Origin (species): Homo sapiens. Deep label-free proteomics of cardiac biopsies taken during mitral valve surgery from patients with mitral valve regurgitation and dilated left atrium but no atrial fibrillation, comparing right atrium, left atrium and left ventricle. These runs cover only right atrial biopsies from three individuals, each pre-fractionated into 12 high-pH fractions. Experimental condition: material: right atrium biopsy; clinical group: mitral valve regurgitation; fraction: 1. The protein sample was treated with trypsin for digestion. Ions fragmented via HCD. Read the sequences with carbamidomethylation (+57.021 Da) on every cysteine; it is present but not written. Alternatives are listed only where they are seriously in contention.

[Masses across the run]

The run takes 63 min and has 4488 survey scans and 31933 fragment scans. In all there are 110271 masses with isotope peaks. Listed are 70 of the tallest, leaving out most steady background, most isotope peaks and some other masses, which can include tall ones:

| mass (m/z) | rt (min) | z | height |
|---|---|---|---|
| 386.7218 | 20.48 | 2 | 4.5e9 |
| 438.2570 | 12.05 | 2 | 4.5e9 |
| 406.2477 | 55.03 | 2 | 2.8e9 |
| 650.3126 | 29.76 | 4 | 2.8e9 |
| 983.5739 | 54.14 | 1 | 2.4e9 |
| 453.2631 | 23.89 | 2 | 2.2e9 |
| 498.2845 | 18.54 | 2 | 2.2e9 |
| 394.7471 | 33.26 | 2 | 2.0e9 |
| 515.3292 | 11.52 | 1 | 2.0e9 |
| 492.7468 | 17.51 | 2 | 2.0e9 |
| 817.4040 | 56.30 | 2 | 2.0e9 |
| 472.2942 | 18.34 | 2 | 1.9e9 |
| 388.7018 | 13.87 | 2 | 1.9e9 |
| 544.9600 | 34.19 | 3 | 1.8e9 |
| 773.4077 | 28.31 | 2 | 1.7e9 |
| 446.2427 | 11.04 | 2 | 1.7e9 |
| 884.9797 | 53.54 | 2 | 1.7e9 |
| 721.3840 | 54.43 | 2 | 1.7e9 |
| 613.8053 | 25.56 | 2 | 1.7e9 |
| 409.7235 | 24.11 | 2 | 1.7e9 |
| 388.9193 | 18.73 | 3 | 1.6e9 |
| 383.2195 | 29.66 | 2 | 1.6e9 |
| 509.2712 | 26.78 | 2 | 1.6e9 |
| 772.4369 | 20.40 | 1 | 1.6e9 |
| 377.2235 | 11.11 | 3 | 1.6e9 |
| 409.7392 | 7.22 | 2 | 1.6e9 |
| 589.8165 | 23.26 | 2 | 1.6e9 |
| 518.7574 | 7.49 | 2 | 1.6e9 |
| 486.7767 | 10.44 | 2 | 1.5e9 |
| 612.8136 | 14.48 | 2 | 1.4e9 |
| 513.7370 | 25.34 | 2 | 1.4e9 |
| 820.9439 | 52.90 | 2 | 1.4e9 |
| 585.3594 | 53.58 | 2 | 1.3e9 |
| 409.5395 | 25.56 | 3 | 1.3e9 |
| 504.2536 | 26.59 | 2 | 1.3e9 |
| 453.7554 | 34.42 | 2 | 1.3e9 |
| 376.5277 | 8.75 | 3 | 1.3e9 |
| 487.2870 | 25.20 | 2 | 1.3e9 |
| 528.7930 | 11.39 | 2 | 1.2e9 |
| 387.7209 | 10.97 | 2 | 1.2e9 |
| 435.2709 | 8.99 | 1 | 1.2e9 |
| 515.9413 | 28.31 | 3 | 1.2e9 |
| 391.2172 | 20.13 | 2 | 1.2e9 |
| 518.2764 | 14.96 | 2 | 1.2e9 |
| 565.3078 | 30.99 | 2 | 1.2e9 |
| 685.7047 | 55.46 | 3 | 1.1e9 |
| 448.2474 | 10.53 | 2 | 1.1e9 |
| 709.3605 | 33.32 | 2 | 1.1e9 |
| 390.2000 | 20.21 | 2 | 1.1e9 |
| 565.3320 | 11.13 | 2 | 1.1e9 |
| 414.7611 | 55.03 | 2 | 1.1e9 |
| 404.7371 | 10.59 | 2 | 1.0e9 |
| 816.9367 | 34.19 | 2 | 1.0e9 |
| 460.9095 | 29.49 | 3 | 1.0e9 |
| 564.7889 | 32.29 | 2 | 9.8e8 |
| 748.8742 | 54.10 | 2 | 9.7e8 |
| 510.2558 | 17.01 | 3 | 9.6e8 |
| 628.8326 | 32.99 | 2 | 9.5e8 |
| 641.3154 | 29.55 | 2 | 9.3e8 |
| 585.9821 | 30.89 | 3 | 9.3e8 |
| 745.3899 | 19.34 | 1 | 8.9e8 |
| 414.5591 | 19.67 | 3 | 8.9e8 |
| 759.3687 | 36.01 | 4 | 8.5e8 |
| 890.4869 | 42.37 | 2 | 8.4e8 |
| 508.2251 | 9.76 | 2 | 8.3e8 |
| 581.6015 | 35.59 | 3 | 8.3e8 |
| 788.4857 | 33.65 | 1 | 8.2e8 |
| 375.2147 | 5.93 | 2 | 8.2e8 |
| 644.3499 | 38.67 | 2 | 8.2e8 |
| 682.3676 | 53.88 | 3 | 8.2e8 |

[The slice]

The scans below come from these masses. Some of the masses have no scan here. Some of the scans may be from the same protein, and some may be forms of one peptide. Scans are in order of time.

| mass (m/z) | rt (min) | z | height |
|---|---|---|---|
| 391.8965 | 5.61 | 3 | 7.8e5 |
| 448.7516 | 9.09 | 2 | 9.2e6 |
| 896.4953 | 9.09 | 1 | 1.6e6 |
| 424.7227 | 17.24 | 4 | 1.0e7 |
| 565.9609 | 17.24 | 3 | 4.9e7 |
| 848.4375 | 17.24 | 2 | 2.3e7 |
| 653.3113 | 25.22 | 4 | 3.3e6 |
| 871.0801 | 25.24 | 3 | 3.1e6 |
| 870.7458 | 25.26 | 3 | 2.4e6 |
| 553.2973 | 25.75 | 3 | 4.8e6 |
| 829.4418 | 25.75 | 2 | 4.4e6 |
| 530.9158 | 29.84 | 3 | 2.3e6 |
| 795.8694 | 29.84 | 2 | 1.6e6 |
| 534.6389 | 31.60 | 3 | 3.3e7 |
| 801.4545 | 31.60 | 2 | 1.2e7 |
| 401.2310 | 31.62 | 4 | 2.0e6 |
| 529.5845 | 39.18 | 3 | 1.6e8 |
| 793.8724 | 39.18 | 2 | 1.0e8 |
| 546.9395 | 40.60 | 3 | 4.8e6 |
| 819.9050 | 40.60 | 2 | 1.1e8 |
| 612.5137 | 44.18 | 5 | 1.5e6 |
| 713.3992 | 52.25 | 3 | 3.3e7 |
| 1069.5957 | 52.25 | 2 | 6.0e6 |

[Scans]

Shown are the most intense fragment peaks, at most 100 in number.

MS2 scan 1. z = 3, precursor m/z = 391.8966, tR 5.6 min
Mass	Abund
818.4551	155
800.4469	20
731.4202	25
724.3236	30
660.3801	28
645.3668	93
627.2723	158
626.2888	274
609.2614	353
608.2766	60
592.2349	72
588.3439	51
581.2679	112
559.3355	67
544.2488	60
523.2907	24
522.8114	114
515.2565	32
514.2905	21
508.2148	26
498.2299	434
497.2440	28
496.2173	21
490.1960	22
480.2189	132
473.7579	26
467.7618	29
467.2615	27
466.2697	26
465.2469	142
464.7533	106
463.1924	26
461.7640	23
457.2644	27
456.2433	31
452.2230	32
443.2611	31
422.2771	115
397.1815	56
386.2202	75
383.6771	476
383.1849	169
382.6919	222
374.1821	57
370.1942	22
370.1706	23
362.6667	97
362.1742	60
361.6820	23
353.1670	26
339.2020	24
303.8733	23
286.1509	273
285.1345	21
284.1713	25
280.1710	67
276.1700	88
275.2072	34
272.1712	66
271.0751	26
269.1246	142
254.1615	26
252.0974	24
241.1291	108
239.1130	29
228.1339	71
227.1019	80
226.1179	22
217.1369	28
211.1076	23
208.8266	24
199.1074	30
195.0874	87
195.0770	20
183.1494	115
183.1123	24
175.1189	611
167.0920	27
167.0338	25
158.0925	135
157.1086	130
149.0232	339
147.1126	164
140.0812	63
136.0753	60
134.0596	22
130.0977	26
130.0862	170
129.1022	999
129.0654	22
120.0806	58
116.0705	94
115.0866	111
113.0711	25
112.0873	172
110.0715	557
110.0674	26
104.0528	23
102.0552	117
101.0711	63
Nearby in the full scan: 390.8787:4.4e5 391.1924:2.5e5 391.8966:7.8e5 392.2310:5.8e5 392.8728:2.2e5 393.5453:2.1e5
Assigned peaks: 147.1126 -> y1, 275.2072 -> y2, 422.2771 -> y3, 559.3355 -> y4, 280.1710 -> y4^2+, 660.3801 -> y5, 731.4202 -> y6, 818.4551 -> y7, 473.7579 -> y8^2+, 523.2907 -> y9^2+, 443.2611 -> b4, 129.1022 -> y1-H2O, 130.0862 -> y1-NH3, 800.4469 -> y7-H2O, 464.7533 -> y8-H2O^2+, 465.2469 -> y8-NH3^2+, 339.2020 -> b3-NH3, 386.2202 -> p-NH3^3+, 101.0711 -> immonium Q, 110.0715 -> immonium H, 120.0806 -> immonium F
Leading candidate: KVQSATHFKK [99%]
From: Vacuolar protein sorting-associated protein 4A (VPS4A, Q9UN37) (or a close relative)

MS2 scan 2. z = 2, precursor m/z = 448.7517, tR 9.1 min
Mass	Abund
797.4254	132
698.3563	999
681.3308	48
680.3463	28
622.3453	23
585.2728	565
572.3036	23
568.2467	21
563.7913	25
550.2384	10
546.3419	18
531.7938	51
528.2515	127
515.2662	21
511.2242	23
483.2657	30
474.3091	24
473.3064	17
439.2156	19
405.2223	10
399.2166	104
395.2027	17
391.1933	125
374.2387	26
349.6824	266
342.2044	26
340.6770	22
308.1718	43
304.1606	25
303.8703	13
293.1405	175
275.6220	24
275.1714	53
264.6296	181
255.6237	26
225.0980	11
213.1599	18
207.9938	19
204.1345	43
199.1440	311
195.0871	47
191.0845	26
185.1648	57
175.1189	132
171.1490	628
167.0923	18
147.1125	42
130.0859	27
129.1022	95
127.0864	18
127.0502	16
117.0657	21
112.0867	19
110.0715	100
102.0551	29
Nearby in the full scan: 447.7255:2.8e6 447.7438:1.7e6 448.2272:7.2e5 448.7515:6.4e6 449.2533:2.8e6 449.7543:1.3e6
Assigned peaks: 175.1189 -> y1, 304.1606 -> y2, 391.1933 -> y3, 528.2515 -> y4, 264.6296 -> y4^2+, 585.2728 -> y5, 293.1405 -> y5^2+, 698.3563 -> y6, 349.6824 -> y6^2+, 797.4254 -> y7, 399.2166 -> y7^2+, 199.1440 -> b2, 511.2242 -> y4-NH3, 255.6237 -> y4-H2O^2+, 568.2467 -> y5-NH3, 680.3463 -> y6-H2O, 681.3308 -> y6-NH3, 340.6770 -> y6-H2O^2+, 171.1490 -> a2, 167.0923 -> int. GH-CO, 185.1648 -> int. VL-CO, 195.0871 -> int. GH, 213.1599 -> int. VL, 225.0980 -> int. HS, 308.1718 -> int. LGH, 395.2027 -> int. LGHS, 102.0551 -> immonium E, 110.0715 -> immonium H, 112.0867 -> immonium R-NH3
Leading candidate: VVLGHSER [99%]
From: Triosephosphate isomerase (TPI1, P60174)

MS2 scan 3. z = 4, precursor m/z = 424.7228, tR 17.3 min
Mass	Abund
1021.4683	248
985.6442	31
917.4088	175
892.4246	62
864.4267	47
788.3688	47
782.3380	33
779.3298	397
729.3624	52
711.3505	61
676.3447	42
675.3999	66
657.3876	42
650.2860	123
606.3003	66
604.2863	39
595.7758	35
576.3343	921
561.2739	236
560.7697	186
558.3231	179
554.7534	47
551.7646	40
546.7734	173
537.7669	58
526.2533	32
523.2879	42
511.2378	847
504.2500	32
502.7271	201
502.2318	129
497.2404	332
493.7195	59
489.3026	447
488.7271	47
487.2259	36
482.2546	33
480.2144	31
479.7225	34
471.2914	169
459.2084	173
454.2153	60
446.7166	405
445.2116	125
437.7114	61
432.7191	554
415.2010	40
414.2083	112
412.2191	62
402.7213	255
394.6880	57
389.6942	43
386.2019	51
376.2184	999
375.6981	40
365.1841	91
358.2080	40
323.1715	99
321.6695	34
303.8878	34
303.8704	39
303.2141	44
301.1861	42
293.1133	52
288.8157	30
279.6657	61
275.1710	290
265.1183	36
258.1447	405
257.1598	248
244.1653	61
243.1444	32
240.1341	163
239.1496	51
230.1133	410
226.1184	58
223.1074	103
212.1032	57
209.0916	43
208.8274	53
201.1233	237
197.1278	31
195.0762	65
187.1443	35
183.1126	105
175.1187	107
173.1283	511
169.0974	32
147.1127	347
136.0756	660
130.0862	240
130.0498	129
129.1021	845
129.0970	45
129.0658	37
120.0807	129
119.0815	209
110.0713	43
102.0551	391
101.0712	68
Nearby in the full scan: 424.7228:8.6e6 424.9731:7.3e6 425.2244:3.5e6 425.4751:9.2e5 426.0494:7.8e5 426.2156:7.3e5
Assigned peaks: 147.1127 -> y1, 275.1710 -> y2, 376.2184 -> y3, 489.3026 -> y4, 576.3343 -> y5, 675.3999 -> y6, 402.7213 -> y7^2+, 243.1444 -> b2, 321.6695 -> b5^2+, 729.3624 -> b6, 365.1841 -> b6^2+, 892.4246 -> b7, 446.7166 -> b7^2+, 1021.4683 -> b8, 511.2378 -> b8^2+, 560.7697 -> b9^2+, 604.2863 -> b10^2+, 711.3505 -> b12^2+, 129.1021 -> y1-H2O, 130.0862 -> y1-NH3, 257.1598 -> y2-H2O, 258.1447 -> y2-NH3, 358.2080 -> y3-H2O, 471.2914 -> y4-H2O, 558.3231 -> y5-H2O, 279.6657 -> y5-H2O^2+, 657.3876 -> y6-H2O, 226.1184 -> b2-NH3, 437.7114 -> b7-H2O^2+, 502.2318 -> b8-H2O^2+, 502.7271 -> b8-NH3^2+, 551.7646 -> b9-H2O^2+, 595.7758 -> b10-NH3^2+, 864.4267 -> a7, 173.1283 -> int. SL-CO, 183.1126 -> int. SL-H2O, 201.1233 -> int. SL, 212.1032 -> int. TQ-H2O, 230.1133 -> int. TQ, 265.1183 -> int. YE-CO, 293.1133 -> int. YE, 487.2259 -> int. NRES, 101.0712 -> immonium Q, 102.0551 -> immonium E, 136.0756 -> immonium Y, 561.2739 -> b9^2+ 13C
Leading candidate: NKNRESYEVSLTQK [99%]
From: OCIA domain-containing protein 1 (OCIAD1, Q9NX40)

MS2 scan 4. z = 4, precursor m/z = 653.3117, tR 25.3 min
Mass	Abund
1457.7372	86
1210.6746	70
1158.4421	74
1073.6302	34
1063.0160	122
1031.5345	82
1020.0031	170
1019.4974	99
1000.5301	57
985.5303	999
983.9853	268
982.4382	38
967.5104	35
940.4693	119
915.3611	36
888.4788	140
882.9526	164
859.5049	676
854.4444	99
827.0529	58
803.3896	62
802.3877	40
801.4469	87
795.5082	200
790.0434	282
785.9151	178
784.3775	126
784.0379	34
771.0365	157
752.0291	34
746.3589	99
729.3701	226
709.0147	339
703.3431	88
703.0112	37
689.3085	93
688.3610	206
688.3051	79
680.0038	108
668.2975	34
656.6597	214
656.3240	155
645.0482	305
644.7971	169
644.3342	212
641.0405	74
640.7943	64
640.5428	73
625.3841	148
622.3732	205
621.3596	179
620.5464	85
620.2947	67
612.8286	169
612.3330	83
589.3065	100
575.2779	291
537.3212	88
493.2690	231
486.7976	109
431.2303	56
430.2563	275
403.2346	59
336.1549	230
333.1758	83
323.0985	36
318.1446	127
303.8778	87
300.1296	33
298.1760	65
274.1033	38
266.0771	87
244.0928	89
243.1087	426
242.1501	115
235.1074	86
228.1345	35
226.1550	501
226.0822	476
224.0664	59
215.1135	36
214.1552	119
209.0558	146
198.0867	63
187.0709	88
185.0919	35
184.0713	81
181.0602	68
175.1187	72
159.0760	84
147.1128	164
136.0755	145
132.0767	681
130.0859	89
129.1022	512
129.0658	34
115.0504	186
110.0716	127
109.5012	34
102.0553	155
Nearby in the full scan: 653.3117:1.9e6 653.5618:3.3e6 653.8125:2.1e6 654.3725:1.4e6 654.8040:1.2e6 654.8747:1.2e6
Assigned peaks: 147.1128 -> y1, 333.1758 -> y3, 575.2779 -> y6, 688.3610 -> y7, 801.4469 -> y8, 888.4788 -> y9, 985.5303 -> y10, 493.2690 -> y10^2+, 1210.6746 -> y12, 1457.7372 -> y14, 729.3701 -> y14^2+, 785.9151 -> y15^2+, 854.4444 -> y16^2+, 882.9526 -> y17^2+, 940.4693 -> y18^2+, 983.9853 -> y19^2+, 656.3240 -> y19^3+, 1019.4974 -> y20^2+, 680.0038 -> y20^3+, 1063.0160 -> y21^2+, 709.0147 -> y21^3+, 752.0291 -> y22^3+, 771.0365 -> y23^3+, 790.0434 -> y24^3+, 243.1087 -> b2, 300.1296 -> b3, 129.1022 -> y1-H2O, 130.0859 -> y1-NH3, 967.5104 -> y10-H2O, 226.0822 -> b2-NH3, 215.1135 -> a2, 244.0928 -> int. GGE, 274.1033 -> int. GES, 298.1760 -> int. PSI, 102.0553 -> immonium E, 110.0716 -> immonium H, 656.6597 -> y19^3+ 13C, 1020.0031 -> y20^2+ 13C
Leading candidate: NQGGESASDGHISCPKPSIIGNAGEK [99%]
From: Filamin-A-interacting protein 1 (FILIP1, Q7Z7B0)

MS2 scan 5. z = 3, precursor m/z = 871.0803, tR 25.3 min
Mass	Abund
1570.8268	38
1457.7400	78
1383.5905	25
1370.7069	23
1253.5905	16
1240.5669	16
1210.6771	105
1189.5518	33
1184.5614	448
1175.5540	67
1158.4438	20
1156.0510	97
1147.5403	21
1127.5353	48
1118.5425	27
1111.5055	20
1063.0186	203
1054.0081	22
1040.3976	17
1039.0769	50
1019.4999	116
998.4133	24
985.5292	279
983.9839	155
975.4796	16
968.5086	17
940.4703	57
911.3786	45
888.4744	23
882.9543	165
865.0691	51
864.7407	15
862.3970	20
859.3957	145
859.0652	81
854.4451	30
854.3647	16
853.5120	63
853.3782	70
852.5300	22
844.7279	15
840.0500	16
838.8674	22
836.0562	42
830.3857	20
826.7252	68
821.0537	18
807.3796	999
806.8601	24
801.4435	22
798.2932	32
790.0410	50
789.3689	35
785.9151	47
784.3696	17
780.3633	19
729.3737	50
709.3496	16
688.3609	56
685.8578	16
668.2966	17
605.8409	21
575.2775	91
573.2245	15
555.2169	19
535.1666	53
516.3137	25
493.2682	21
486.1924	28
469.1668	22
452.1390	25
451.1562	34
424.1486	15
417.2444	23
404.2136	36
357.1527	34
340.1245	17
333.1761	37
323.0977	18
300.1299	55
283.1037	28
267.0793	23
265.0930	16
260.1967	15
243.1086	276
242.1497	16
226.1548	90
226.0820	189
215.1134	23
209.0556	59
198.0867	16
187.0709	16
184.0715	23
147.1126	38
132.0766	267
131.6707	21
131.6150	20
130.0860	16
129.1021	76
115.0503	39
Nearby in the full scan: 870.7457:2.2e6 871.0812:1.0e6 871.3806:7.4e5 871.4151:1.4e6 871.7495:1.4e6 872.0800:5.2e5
Assigned peaks: 147.1126 -> y1, 333.1761 -> y3, 404.2136 -> y4, 575.2775 -> y6, 688.3609 -> y7, 801.4435 -> y8, 888.4744 -> y9, 985.5292 -> y10, 493.2682 -> y10^2+, 1210.6771 -> y12, 605.8409 -> y12^2+, 1370.7069 -> y13, 685.8578 -> y13^2+, 1457.7400 -> y14, 729.3737 -> y14^2+, 1570.8268 -> y15, 785.9151 -> y15^2+, 854.4451 -> y16^2+, 882.9543 -> y17^2+, 940.4703 -> y18^2+, 983.9839 -> y19^2+, 1019.4999 -> y20^2+, 1063.0186 -> y21^2+, 1127.5353 -> y22^2+, 1156.0510 -> y23^2+, 1184.5614 -> y24^2+, 790.0410 -> y24^3+, 243.1086 -> b2, 300.1299 -> b3, 357.1527 -> b4, 486.1924 -> b5, 573.2245 -> b6, 1040.3976 -> b11, 129.1021 -> y1-H2O, 130.0860 -> y1-NH3, 968.5086 -> y10-NH3, 975.4796 -> y19-NH3^2+, 1054.0081 -> y21-H2O^2+, 1118.5425 -> y22-H2O^2+, 1147.5403 -> y23-NH3^2+, 1175.5540 -> y24-H2O^2+, 226.0820 -> b2-NH3, 283.1037 -> b3-NH3, 340.1245 -> b4-NH3, 469.1668 -> b5-NH3, 555.2169 -> b6-H2O, 215.1134 -> a2, 864.7407 -> p-H2O^3+, 865.0691 -> p-NH3^3+, 115.0503 -> int. GG, 187.0709 -> int. GE, 226.1548 -> int. PK
Leading candidate: NQGGESASDGHISCPKPSIIGNAGEK isolated at M+1 [99%]
From: Filamin-A-interacting protein 1 (FILIP1, Q7Z7B0)

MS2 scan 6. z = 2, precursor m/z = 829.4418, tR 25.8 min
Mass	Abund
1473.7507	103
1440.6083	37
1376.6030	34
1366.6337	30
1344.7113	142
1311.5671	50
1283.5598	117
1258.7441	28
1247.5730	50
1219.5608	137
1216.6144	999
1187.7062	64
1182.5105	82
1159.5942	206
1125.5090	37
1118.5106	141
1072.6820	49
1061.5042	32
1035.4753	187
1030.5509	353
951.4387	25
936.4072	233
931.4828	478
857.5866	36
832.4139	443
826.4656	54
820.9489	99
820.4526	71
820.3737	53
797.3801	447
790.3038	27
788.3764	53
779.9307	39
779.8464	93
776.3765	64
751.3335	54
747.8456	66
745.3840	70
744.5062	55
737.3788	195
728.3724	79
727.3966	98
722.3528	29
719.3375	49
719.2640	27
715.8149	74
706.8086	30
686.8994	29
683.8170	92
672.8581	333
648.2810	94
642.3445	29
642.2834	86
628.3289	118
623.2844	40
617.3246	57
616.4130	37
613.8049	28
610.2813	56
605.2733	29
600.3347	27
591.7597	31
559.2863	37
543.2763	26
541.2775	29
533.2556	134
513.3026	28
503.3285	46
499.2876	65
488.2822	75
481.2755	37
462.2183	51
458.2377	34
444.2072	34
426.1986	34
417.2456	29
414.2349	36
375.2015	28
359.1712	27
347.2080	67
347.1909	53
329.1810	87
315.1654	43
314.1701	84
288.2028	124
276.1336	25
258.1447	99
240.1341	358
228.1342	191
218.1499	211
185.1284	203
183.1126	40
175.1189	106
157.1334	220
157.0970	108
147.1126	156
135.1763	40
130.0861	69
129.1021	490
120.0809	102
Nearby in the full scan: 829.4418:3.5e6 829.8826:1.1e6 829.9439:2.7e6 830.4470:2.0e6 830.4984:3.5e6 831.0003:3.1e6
Assigned peaks: 175.1189 -> y1, 288.2028 -> y2, 417.2456 -> y3, 488.2822 -> y4, 617.3246 -> y5, 745.3840 -> y6, 832.4139 -> y7, 931.4828 -> y8, 1030.5509 -> y9, 1159.5942 -> y10, 1216.6144 -> y11, 1344.7113 -> y12, 672.8581 -> y12^2+, 1473.7507 -> y13, 737.3788 -> y13^2+, 185.1284 -> b2, 314.1701 -> b3, 499.2876 -> b5, 628.3289 -> b6, 727.3966 -> b7, 826.4656 -> b8, 728.3724 -> y13-H2O^2+, 481.2755 -> b5-H2O, 157.1334 -> a2, 600.3347 -> a6, 240.1341 -> int. EK-H2O, 258.1447 -> int. EK, 315.1654 -> int. EKG, 414.2349 -> int. KGEV, 444.2072 -> int. EKGE
Leading candidate: AIEKGEVVSQEAELR [99%]
From: Filamin-A-interacting protein 1 (FILIP1, Q7Z7B0)

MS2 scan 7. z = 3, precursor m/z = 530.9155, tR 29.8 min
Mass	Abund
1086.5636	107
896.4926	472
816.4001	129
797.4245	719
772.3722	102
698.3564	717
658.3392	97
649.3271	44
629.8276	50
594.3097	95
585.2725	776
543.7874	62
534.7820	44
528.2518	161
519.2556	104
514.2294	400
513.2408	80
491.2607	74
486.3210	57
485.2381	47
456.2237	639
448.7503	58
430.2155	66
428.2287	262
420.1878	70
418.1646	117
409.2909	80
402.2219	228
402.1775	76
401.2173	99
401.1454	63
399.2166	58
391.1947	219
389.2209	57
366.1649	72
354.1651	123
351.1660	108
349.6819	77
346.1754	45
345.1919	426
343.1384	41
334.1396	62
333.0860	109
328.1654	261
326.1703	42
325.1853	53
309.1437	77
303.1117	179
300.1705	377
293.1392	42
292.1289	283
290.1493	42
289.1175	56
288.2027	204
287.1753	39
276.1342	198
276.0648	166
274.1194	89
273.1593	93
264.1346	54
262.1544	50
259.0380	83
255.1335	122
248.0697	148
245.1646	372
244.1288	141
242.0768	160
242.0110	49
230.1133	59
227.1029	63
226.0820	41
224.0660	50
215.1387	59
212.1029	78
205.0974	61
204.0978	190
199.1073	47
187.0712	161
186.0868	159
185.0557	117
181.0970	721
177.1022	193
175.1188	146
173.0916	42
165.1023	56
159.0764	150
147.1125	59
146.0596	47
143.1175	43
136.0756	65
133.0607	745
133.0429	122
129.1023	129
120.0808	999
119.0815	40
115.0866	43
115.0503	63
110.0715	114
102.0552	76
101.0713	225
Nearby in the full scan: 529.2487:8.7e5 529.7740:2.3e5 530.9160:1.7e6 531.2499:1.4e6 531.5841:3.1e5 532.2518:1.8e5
Relative to scan 2, this peptide measures about 694.24 Da heavier. Shared peaks include scan 2's y3, y4, y5, y5^2+, y6, y6^2+, y7 and y7^2+.
Assigned peaks: 175.1188 -> y1, 391.1947 -> y3, 528.2518 -> y4, 585.2725 -> y5, 293.1392 -> y5^2+, 698.3564 -> y6, 349.6819 -> y6^2+, 797.4245 -> y7, 399.2166 -> y7^2+, 896.4926 -> y8, 448.7503 -> y8^2+, 1086.5636 -> y9, 543.7874 -> y9^2+, 594.3097 -> y10^2+, 629.8276 -> y11^2+, 658.3392 -> y12^2+, 276.0648 -> b2, 333.0860 -> b3, 534.7820 -> y9-H2O^2+, 248.0697 -> a2, 212.1029 -> int. GAT-H2O, 230.1133 -> int. GAT, 420.1878 -> int. GATW[Trp->Kynurenin], 102.0552 -> immonium E, 110.0715 -> immonium H, 133.0429 -> immonium C(cam)
Leading candidate: DCGATW[Trp->Kynurenin]VVLGHSER [90%]
From: Triosephosphate isomerase (TPI1, P60174)

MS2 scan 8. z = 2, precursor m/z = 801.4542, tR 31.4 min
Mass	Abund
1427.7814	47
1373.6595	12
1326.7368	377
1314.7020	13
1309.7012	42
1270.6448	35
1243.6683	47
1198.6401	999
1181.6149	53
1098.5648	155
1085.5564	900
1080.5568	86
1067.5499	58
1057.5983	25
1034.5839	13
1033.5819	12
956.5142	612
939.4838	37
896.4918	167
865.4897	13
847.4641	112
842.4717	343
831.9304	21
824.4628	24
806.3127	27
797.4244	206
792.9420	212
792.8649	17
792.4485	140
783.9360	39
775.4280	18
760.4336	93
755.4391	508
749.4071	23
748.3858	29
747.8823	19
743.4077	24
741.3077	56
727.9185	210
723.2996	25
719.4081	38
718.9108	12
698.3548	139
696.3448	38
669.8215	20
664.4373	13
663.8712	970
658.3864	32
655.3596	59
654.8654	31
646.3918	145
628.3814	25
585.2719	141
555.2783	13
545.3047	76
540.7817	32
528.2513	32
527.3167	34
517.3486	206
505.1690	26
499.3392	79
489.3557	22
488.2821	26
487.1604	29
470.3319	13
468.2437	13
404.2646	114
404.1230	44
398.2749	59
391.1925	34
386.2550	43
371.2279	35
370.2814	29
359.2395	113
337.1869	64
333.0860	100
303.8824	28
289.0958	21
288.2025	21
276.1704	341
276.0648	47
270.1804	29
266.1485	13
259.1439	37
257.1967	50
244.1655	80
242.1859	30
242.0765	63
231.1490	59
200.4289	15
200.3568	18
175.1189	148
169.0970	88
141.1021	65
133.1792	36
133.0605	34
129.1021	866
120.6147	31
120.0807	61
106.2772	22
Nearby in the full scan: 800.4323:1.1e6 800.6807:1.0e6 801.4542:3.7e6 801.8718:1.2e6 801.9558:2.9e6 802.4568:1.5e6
Assigned peaks: 175.1189 -> y1, 288.2025 -> y2, 359.2395 -> y3, 488.2821 -> y4, 545.3047 -> y5, 658.3864 -> y6, 755.4391 -> y7, 842.4717 -> y8, 956.5142 -> y9, 1085.5564 -> y10, 1198.6401 -> y11, 1326.7368 -> y12, 663.8712 -> y12^2+, 727.9185 -> y13^2+, 276.1704 -> b2, 404.2646 -> b3, 517.3486 -> b4, 646.3918 -> b5, 760.4336 -> b6, 847.4641 -> b7, 1057.5983 -> b9, 1243.6683 -> b11, 1314.7020 -> b12, 1427.7814 -> b13, 824.4628 -> y8-H2O, 939.4838 -> y9-NH3, 1067.5499 -> y10-H2O, 1181.6149 -> y11-NH3, 1309.7012 -> y12-NH3, 654.8654 -> y12-H2O^2+, 655.3596 -> y12-NH3^2+, 718.9108 -> y13-H2O^2+, 719.4081 -> y13-NH3^2+, 259.1439 -> b2-NH3, 386.2550 -> b3-H2O, 499.3392 -> b4-H2O, 628.3814 -> b5-H2O, 743.4077 -> b6-NH3, 489.3557 -> a4, 792.4485 -> p-H2O^2+, 792.9420 -> p-NH3^2+, 242.1859 -> int. KL, 257.1967 -> int. KK, 370.2814 -> int. KKL, 371.2279 -> int. KLE, 468.2437 -> int. PLGEA, 120.0807 -> immonium F
Leading candidate: FKKLENSPLGEALR [99%]
From: OCIA domain-containing protein 1 (OCIAD1, Q9NX40)

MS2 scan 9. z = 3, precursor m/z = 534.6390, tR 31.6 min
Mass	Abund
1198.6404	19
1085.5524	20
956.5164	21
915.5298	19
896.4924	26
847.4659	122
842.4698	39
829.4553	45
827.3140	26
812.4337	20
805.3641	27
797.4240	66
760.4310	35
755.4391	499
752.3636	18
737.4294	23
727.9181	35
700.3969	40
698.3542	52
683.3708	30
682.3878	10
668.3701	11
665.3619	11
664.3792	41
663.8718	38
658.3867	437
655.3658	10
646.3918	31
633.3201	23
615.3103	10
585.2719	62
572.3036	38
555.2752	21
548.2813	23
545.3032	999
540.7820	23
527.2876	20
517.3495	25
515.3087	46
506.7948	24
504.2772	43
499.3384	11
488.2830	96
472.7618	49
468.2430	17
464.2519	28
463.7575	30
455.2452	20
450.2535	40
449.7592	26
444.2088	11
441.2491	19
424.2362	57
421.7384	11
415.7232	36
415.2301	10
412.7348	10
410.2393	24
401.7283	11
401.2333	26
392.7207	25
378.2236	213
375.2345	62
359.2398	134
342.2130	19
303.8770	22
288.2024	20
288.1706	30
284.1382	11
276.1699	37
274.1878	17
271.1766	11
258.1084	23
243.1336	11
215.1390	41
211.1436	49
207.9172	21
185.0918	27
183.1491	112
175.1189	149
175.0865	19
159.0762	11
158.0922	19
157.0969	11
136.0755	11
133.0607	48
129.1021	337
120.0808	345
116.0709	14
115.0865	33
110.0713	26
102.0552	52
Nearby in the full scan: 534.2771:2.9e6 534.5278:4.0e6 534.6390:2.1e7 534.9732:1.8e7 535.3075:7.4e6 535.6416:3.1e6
The same neutral mass as scan 8, in a different charge state and at about the same time. The peaks in common include that scan's y6, y7, y8, y9, y10, y11, y12^2+ and y13^2+.
Assigned peaks: 175.1189 -> y1, 288.2024 -> y2, 359.2398 -> y3, 488.2830 -> y4, 545.3032 -> y5, 658.3867 -> y6, 755.4391 -> y7, 378.2236 -> y7^2+, 842.4698 -> y8, 421.7384 -> y8^2+, 956.5164 -> y9, 1085.5524 -> y10, 1198.6404 -> y11, 663.8718 -> y12^2+, 727.9181 -> y13^2+, 276.1699 -> b2, 517.3495 -> b4, 646.3918 -> b5, 760.4310 -> b6, 847.4659 -> b7, 424.2362 -> b7^2+, 472.7618 -> b8^2+, 158.0922 -> y1-NH3, 271.1766 -> y2-NH3, 342.2130 -> y3-NH3, 527.2876 -> y5-H2O, 737.4294 -> y7-H2O, 412.7348 -> y8-H2O^2+, 499.3384 -> b4-H2O, 829.4553 -> b7-H2O, 415.2301 -> b7-H2O^2+, 415.7232 -> b7-NH3^2+, 463.7575 -> b8-H2O^2+, 464.2519 -> b8-NH3^2+, 157.0969 -> int. SP-CO, 183.1491 -> int. PL-CO, 185.0918 -> int. SP, 211.1436 -> int. PL, 258.1084 -> int. GEA, 444.2088 -> int. LENS, 468.2430 -> int. PLGEA, 102.0552 -> immonium E, 120.0808 -> immonium F, 664.3792 -> y12^2+ 13C
Leading candidate: FKKLENSPLGEALR [99%]
From: OCIA domain-containing protein 1 (OCIAD1, Q9NX40)
Probable second peptide in the scan: ELKPTKPM[Oxidation]QFLGDEETVR [z=4] - 243.1336 -> b2, 274.1878 -> y2, 375.2345 -> y3, 504.2772 -> y4, 633.3201 -> y5, 805.3641 -> y7

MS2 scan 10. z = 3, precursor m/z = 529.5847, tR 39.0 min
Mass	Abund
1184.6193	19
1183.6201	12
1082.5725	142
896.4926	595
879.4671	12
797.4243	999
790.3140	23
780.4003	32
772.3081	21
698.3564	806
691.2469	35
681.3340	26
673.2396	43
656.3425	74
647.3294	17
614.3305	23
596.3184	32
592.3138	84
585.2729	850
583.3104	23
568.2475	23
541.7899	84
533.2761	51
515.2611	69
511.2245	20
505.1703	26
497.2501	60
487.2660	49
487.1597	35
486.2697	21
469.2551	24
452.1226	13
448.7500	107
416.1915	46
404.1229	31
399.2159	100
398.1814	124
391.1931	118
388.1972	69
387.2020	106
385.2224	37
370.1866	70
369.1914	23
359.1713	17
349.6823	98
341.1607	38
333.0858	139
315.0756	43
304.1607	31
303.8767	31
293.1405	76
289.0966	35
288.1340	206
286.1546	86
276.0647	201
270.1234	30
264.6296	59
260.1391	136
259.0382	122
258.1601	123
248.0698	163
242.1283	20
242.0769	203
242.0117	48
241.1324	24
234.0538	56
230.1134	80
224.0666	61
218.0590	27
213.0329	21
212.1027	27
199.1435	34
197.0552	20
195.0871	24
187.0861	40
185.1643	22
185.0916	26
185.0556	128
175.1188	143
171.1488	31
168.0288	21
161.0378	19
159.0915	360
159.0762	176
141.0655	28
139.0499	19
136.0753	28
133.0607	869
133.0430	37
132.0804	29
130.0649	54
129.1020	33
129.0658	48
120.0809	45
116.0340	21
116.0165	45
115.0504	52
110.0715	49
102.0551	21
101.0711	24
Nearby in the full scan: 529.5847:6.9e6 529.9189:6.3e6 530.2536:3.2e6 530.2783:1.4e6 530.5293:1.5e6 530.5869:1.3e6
Compared with scan 7, the neutral mass is about 3.99 Da lighter. The peaks in common include scan 7's y5, y5^2+, y6, y6^2+, y7, y7^2+, y8 and y8^2+. Shifted by that mass, divided by the ion's charge: that scan's y9 to 1082.5725, y9^2+ to 541.7899, y10^2+ to 592.3138, y12^2+ to 656.3425.
Assigned peaks: 175.1188 -> y1, 304.1607 -> y2, 391.1931 -> y3, 264.6296 -> y4^2+, 585.2729 -> y5, 293.1405 -> y5^2+, 698.3564 -> y6, 349.6823 -> y6^2+, 797.4243 -> y7, 399.2159 -> y7^2+, 896.4926 -> y8, 448.7500 -> y8^2+, 1082.5725 -> y9, 541.7899 -> y9^2+, 1183.6201 -> y10, 592.3138 -> y10^2+, 656.3425 -> y12^2+, 276.0647 -> b2, 333.0858 -> b3, 404.1229 -> b4, 505.1703 -> b5, 691.2469 -> b6, 790.3140 -> b7, 511.2245 -> y4-NH3, 568.2475 -> y5-NH3, 681.3340 -> y6-NH3, 780.4003 -> y7-NH3, 879.4671 -> y8-NH3, 533.2761 -> y9-NH3^2+, 583.3104 -> y10-H2O^2+, 315.0756 -> b3-H2O, 487.1597 -> b5-H2O, 673.2396 -> b6-H2O, 772.3081 -> b7-H2O, 248.0698 -> a2, 101.0711 -> int. GA-CO, 129.0658 -> int. GA, 171.1488 -> int. VV-CO, 195.0871 -> int. GH, 199.1435 -> int. VV, 212.1027 -> int. GAT-H2O, 218.0590 -> int. CG, 230.1134 -> int. GAT, 258.1601 -> int. WV-CO, 260.1391 -> int. TW-CO, 270.1234 -> int. TW-H2O, 286.1546 -> int. WV, 288.1340 -> int. TW, 289.0966 -> int. CGA, 341.1607 -> int. ATW-H2O, 359.1713 -> int. ATW, 369.1914 -> int. TWV-H2O, 385.2224 -> int. WVV, 387.2020 -> int. TWV, 416.1915 -> int. GATW, 486.2697 -> int. TWVV, 102.0551 -> immonium E, 110.0715 -> immonium H, 133.0430 -> immonium C(cam), 159.0915 -> immonium W
Leading candidate: DCGATWVVLGHSER [99%]
From: Triosephosphate isomerase (TPI1, P60174)

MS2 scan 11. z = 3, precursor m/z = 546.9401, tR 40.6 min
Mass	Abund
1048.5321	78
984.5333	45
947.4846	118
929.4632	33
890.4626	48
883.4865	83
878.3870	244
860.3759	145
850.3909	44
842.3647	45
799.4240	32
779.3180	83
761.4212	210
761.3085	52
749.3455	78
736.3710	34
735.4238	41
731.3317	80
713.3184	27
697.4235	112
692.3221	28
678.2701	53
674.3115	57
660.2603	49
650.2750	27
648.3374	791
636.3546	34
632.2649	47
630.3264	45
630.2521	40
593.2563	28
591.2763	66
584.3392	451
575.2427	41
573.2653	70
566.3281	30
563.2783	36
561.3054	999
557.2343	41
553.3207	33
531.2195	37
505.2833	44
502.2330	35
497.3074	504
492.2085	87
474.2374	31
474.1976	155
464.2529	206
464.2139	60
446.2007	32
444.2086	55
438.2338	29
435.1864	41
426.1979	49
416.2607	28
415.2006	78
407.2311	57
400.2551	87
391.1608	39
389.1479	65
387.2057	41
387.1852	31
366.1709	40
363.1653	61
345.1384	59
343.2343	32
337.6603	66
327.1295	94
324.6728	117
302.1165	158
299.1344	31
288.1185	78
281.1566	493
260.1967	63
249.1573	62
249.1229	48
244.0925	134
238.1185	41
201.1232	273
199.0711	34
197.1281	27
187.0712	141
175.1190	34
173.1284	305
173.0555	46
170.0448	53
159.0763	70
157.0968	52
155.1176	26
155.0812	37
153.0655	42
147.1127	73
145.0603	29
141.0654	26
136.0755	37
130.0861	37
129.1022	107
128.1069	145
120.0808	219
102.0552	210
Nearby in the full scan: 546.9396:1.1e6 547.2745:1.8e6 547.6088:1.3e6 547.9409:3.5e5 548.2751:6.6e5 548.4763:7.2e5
Assigned peaks: 147.1127 -> y1, 260.1967 -> y2, 407.2311 -> y3, 464.2529 -> y4, 561.3054 -> y5, 281.1566 -> y5^2+, 648.3374 -> y6, 324.6728 -> y6^2+, 761.4212 -> y7, 890.4626 -> y8, 947.4846 -> y9, 1048.5321 -> y10, 201.1232 -> b2, 444.2086 -> b5, 591.2763 -> b6, 692.3221 -> b7, 749.3455 -> b8, 878.3870 -> b9, 129.1022 -> y1-H2O, 130.0861 -> y1-NH3, 343.2343 -> y3-CH4SO, 400.2551 -> y4-CH4SO, 497.3074 -> y5-CH4SO, 249.1573 -> y5-CH4SO^2+, 584.3392 -> y6-CH4SO, 630.3264 -> y6-H2O, 697.4235 -> y7-CH4SO, 883.4865 -> y9-CH4SO, 984.5333 -> y10-CH4SO, 426.1979 -> b5-H2O, 573.2653 -> b6-H2O, 674.3115 -> b7-H2O, 731.3317 -> b8-H2O, 860.3759 -> b9-H2O, 173.1284 -> a2, 563.2783 -> a6, 850.3909 -> a9, 141.0654 -> int. TG-H2O, 145.0603 -> int. N[Deamidated]G-CO, 155.0812 -> int. PG, 159.0763 -> int. TG, 173.0555 -> int. N[Deamidated]G, 187.0712 -> int. GE, 244.0925 -> int. N[Deamidated]GA, 249.1229 -> int. FT, 288.1185 -> int. TGE, 302.1165 -> int. PGM[Oxidation], 345.1384 -> int. TN[Deamidated]GA, 387.1852 -> int. GEIS, 389.1479 -> int. SPGM[Oxidation], 391.1608 -> int. N[Deamidated]GAF, 415.2006 -> int. PGM[Oxidation]I, 435.1864 -> int. FTGE, 102.0552 -> immonium E, 120.0808 -> immonium F
Leading candidate: VTN[Deamidated]GAFTGEISPGM[Oxidation]IK [95%]
From: Triosephosphate isomerase (TPI1, P60174)

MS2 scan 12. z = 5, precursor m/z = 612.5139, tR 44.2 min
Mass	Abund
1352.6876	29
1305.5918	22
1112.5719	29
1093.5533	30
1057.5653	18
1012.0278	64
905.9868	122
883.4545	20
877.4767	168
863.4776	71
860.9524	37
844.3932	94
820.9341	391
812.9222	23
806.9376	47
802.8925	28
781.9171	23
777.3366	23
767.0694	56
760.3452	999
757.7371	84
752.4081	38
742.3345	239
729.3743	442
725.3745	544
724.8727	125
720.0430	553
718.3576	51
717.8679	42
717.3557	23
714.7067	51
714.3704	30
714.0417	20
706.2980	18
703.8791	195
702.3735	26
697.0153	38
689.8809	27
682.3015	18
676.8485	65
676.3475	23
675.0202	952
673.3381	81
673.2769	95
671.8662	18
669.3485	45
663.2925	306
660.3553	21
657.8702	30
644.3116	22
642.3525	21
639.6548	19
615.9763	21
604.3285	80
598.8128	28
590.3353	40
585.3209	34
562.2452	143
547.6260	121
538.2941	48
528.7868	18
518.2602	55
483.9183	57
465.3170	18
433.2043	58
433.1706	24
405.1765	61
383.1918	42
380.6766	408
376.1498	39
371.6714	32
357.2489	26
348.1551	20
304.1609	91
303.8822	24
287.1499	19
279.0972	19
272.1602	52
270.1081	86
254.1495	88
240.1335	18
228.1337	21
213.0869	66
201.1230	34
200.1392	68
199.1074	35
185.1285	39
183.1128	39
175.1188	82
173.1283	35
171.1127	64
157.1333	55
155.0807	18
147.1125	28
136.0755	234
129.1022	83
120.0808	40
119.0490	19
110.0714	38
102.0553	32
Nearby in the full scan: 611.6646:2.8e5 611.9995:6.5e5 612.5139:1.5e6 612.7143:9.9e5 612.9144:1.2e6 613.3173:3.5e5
Assigned peaks: 175.1188 -> y1, 304.1609 -> y2, 433.2043 -> y3, 562.2452 -> y4, 663.2925 -> y5, 760.3452 -> y6, 380.6766 -> y6^2+, 1305.5918 -> y11, 644.3116 -> b5, 844.3932 -> b7, 598.8128 -> b10^2+, 703.8791 -> b12^2+, 752.4081 -> b13^2+, 820.9341 -> b14^2+, 547.6260 -> b14^3+, 877.4767 -> b15^2+, 585.3209 -> b15^3+, 905.9868 -> b16^2+, 604.3285 -> b16^3+, 1012.0278 -> b18^2+, 675.0202 -> b18^3+, 1093.5533 -> b19^2+, 729.3743 -> b19^3+, 767.0694 -> b20^3+, 742.3345 -> y6-H2O, 371.6714 -> y6-H2O^2+, 287.1499 -> b2-NH3, 155.0807 -> int. GP, 171.1127 -> int. IG, 199.1074 -> int. PT, 213.0869 -> int. PD, 270.1081 -> int. GPD, 279.0972 -> int. DY, 376.1498 -> int. PDY, 383.1918 -> int. IGPD, 433.1706 -> int. GPDY, 102.0553 -> immonium E, 110.0714 -> immonium H, 120.0808 -> immonium F, 136.0755 -> immonium Y
Leading candidate: FREPNAEVPRPIPHIGPDYIPTEEER [99%]
From: OCIA domain-containing protein 1 (OCIAD1, Q9NX40)

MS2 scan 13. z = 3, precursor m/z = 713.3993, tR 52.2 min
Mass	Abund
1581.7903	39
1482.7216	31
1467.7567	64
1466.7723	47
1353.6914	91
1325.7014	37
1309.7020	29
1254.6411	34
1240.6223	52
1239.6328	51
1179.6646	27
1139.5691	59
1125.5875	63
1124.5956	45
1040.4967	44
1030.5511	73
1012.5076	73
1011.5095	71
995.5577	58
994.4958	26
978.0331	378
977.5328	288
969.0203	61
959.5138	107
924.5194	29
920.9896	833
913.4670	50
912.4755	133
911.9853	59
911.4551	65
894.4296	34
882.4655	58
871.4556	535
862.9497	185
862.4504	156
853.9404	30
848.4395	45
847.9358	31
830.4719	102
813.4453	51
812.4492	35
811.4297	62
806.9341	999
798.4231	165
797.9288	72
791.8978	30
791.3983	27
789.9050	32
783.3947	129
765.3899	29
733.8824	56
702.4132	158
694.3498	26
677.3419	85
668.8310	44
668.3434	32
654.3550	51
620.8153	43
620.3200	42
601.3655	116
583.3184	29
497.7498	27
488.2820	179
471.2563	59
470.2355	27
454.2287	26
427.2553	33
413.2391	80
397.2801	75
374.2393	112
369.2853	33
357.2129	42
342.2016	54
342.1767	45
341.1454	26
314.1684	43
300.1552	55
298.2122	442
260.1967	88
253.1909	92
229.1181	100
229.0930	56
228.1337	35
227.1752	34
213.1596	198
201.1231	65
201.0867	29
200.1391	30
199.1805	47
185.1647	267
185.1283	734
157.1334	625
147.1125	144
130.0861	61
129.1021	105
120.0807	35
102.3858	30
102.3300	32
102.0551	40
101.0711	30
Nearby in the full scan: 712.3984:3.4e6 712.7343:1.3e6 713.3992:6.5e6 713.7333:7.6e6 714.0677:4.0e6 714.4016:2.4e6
Assigned peaks: 147.1125 -> y1, 260.1967 -> y2, 374.2393 -> y3, 488.2820 -> y4, 601.3655 -> y5, 702.4132 -> y6, 830.4719 -> y7, 959.5138 -> y8, 1030.5511 -> y9, 806.9341 -> y14^2+, 871.4556 -> y15^2+, 920.9896 -> y16^2+, 977.5328 -> y17^2+, 185.1283 -> b2, 298.2122 -> b3, 397.2801 -> b4, 995.5577 -> b9, 1179.6646 -> b11, 129.1021 -> y1-H2O, 130.0861 -> y1-NH3, 357.2129 -> y3-NH3, 471.2563 -> y4-NH3, 813.4453 -> y7-NH3, 797.9288 -> y14-H2O^2+, 798.4231 -> y14-NH3^2+, 862.4504 -> y15-H2O^2+, 862.9497 -> y15-NH3^2+, 911.9853 -> y16-H2O^2+, 912.4755 -> y16-NH3^2+, 969.0203 -> y17-NH3^2+, 157.1334 -> a2, 369.2853 -> a4, 185.1647 -> int. IV-CO, 199.1805 -> int. LI-CO, 200.1391 -> int. LN-CO, 201.0867 -> int. AE, 201.1231 -> int. VE-CO, 213.1596 -> int. IV, 227.1752 -> int. LI, 228.1337 -> int. LN, 229.0930 -> int. NN, 229.1181 -> int. VE, 314.1684 -> int. ELA, 342.1767 -> int. LNN, 342.2016 -> int. IVE, 470.2355 -> int. EPSR, 583.3184 -> int. PSREL, 654.3550 -> int. PSRELA, 101.0711 -> immonium Q, 102.0551 -> immonium E, 978.0331 -> y17^2+ 13C
Leading candidate: ALIVEPSRELAEQTLNNIK [99%]
From: ATP-dependent RNA helicase DDX1 (DDX1, Q92499)

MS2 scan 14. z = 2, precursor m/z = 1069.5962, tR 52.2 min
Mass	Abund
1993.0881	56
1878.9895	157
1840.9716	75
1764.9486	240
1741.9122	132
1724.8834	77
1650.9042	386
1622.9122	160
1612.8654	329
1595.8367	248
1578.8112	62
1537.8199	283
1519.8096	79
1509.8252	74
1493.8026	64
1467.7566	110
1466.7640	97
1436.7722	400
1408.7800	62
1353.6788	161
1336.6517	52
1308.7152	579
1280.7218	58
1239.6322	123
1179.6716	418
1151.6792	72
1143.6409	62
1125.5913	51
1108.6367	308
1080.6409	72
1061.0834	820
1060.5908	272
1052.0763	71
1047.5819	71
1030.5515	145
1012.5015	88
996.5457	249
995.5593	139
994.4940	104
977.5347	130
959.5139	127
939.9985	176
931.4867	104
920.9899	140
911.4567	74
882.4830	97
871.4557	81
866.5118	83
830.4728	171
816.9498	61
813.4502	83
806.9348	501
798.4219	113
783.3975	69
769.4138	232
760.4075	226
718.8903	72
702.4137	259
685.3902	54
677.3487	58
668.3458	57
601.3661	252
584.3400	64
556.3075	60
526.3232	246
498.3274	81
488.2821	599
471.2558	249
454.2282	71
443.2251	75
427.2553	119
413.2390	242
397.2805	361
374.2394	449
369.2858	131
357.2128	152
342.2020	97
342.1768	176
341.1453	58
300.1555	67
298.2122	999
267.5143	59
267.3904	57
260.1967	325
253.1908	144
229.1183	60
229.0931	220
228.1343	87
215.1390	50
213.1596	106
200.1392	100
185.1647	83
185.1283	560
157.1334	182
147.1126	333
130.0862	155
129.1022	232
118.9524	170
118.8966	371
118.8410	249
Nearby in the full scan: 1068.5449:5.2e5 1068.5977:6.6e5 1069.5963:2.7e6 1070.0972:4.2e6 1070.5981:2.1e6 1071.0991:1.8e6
Same neutral mass as scan 13, at another charge and at about the same time. Recurring here: that scan's y6, y7, y8, y9, y14^2+, y15^2+, y16^2+ and y17^2+.
Assigned peaks: 147.1126 -> y1, 260.1967 -> y2, 374.2394 -> y3, 488.2821 -> y4, 601.3661 -> y5, 702.4137 -> y6, 830.4728 -> y7, 959.5139 -> y8, 1030.5515 -> y9, 1143.6409 -> y10, 1612.8654 -> y14, 806.9348 -> y14^2+, 1741.9122 -> y15, 871.4557 -> y15^2+, 1840.9716 -> y16, 920.9899 -> y16^2+, 977.5347 -> y17^2+, 185.1283 -> b2, 298.2122 -> b3, 397.2805 -> b4, 526.3232 -> b5, 866.5118 -> b8, 995.5593 -> b9, 1108.6367 -> b10, 1179.6716 -> b11, 1308.7152 -> b12, 1436.7722 -> b13, 718.8903 -> b13^2+, 1537.8199 -> b14, 769.4138 -> b14^2+, 1650.9042 -> b15, 1764.9486 -> b16, 1878.9895 -> b17, 939.9985 -> b17^2+, 996.5457 -> b18^2+, 129.1022 -> y1-H2O, 130.0862 -> y1-NH3, 357.2128 -> y3-NH3, 471.2558 -> y4-NH3, 584.3400 -> y5-NH3, 685.3902 -> y6-NH3, 813.4502 -> y7-NH3, 1595.8367 -> y14-NH3, 798.4219 -> y14-NH3^2+, 1724.8834 -> y15-NH3, 1519.8096 -> b14-H2O, 760.4075 -> b14-H2O^2+, 816.9498 -> b15-H2O^2+, 931.4867 -> b17-NH3^2+, 157.1334 -> a2, 369.2858 -> a4, 498.3274 -> a5, 1080.6409 -> a10, 1151.6792 -> a11, 1280.7218 -> a12, 1408.7800 -> a13, 1509.8252 -> a14, 1622.9122 -> a15, 1060.5908 -> p-H2O^2+, 1061.0834 -> p-NH3^2+, 185.1647 -> int. IV-CO, 200.1392 -> int. LN-CO, 213.1596 -> int. IV, 215.1390 -> int. TL, 228.1343 -> int. LN, 229.0931 -> int. NN, 229.1183 -> int. VE, 342.1768 -> int. LNN, 342.2020 -> int. IVE, 443.2251 -> int. TLNN
Leading candidate: ALIVEPSRELAEQTLNNIK [99%]
From: ATP-dependent RNA helicase DDX1 (DDX1, Q92499)

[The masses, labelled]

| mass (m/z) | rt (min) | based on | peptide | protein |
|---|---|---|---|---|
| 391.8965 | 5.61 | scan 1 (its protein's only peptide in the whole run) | KVQSATHFKK | VPS4A (or a close relative) (rests on one peptide) |
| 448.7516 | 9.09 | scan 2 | VVLGHSER | TPI1 |
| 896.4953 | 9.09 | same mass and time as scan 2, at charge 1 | VVLGHSER | TPI1 |
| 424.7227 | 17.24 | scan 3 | NKNRESYEVSLTQK | OCIAD1 |
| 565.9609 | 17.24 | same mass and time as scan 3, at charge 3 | NKNRESYEVSLTQK | OCIAD1 |
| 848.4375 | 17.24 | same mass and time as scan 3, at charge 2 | NKNRESYEVSLTQK | OCIAD1 |
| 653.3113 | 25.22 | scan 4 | NQGGESASDGHISCPKPSIIGNAGEK | FILIP1 |
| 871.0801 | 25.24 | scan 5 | NQGGESASDGHISCPKPSIIGNAGEK isolated at M+1 | FILIP1 |
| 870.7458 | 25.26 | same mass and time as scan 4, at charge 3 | NQGGESASDGHISCPKPSIIGNAGEK | FILIP1 |
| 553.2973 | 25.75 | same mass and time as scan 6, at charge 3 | AIEKGEVVSQEAELR | FILIP1 |
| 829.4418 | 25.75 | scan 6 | AIEKGEVVSQEAELR | FILIP1 |
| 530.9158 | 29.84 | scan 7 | DCGATW[Trp->Kynurenin]VVLGHSER | TPI1 |
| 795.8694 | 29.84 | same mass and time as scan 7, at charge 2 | DCGATW[Trp->Kynurenin]VVLGHSER | TPI1 |
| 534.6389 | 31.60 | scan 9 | FKKLENSPLGEALR | OCIAD1 |
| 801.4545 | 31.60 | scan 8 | FKKLENSPLGEALR | OCIAD1 |
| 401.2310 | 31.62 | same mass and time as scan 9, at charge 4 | FKKLENSPLGEALR | OCIAD1 |
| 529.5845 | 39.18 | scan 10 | DCGATWVVLGHSER | TPI1 |
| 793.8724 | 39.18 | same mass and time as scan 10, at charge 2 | DCGATWVVLGHSER | TPI1 |
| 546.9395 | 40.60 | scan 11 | VTN[Deamidated]GAFTGEISPGM[Oxidation]IK | TPI1 |
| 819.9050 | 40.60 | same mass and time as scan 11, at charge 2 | VTN[Deamidated]GAFTGEISPGM[Oxidation]IK | TPI1 |
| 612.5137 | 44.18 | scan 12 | FREPNAEVPRPIPHIGPDYIPTEEER | OCIAD1 |
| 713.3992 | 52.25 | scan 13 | ALIVEPSRELAEQTLNNIK | DDX1 |
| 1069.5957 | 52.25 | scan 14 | ALIVEPSRELAEQTLNNIK | DDX1 |

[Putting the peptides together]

- Scans 2, 7, 10 and 11: 3 peptides of Triosephosphate isomerase (TPI1, P60174). These scans cover residues 70-99 of its 249 residues.
- Scans 3, 8, 9 and 12: 3 peptides of OCIA domain-containing protein 1 (OCIAD1, Q9NX40). These scans cover residues 7-32, 102-115 and 204-217 of its 245 residues.
- Scans 4, 5 and 6: 2 peptides of Filamin-A-interacting protein 1 (FILIP1, Q7Z7B0). These scans cover residues 5-30 and 693-707 of its 1213 residues.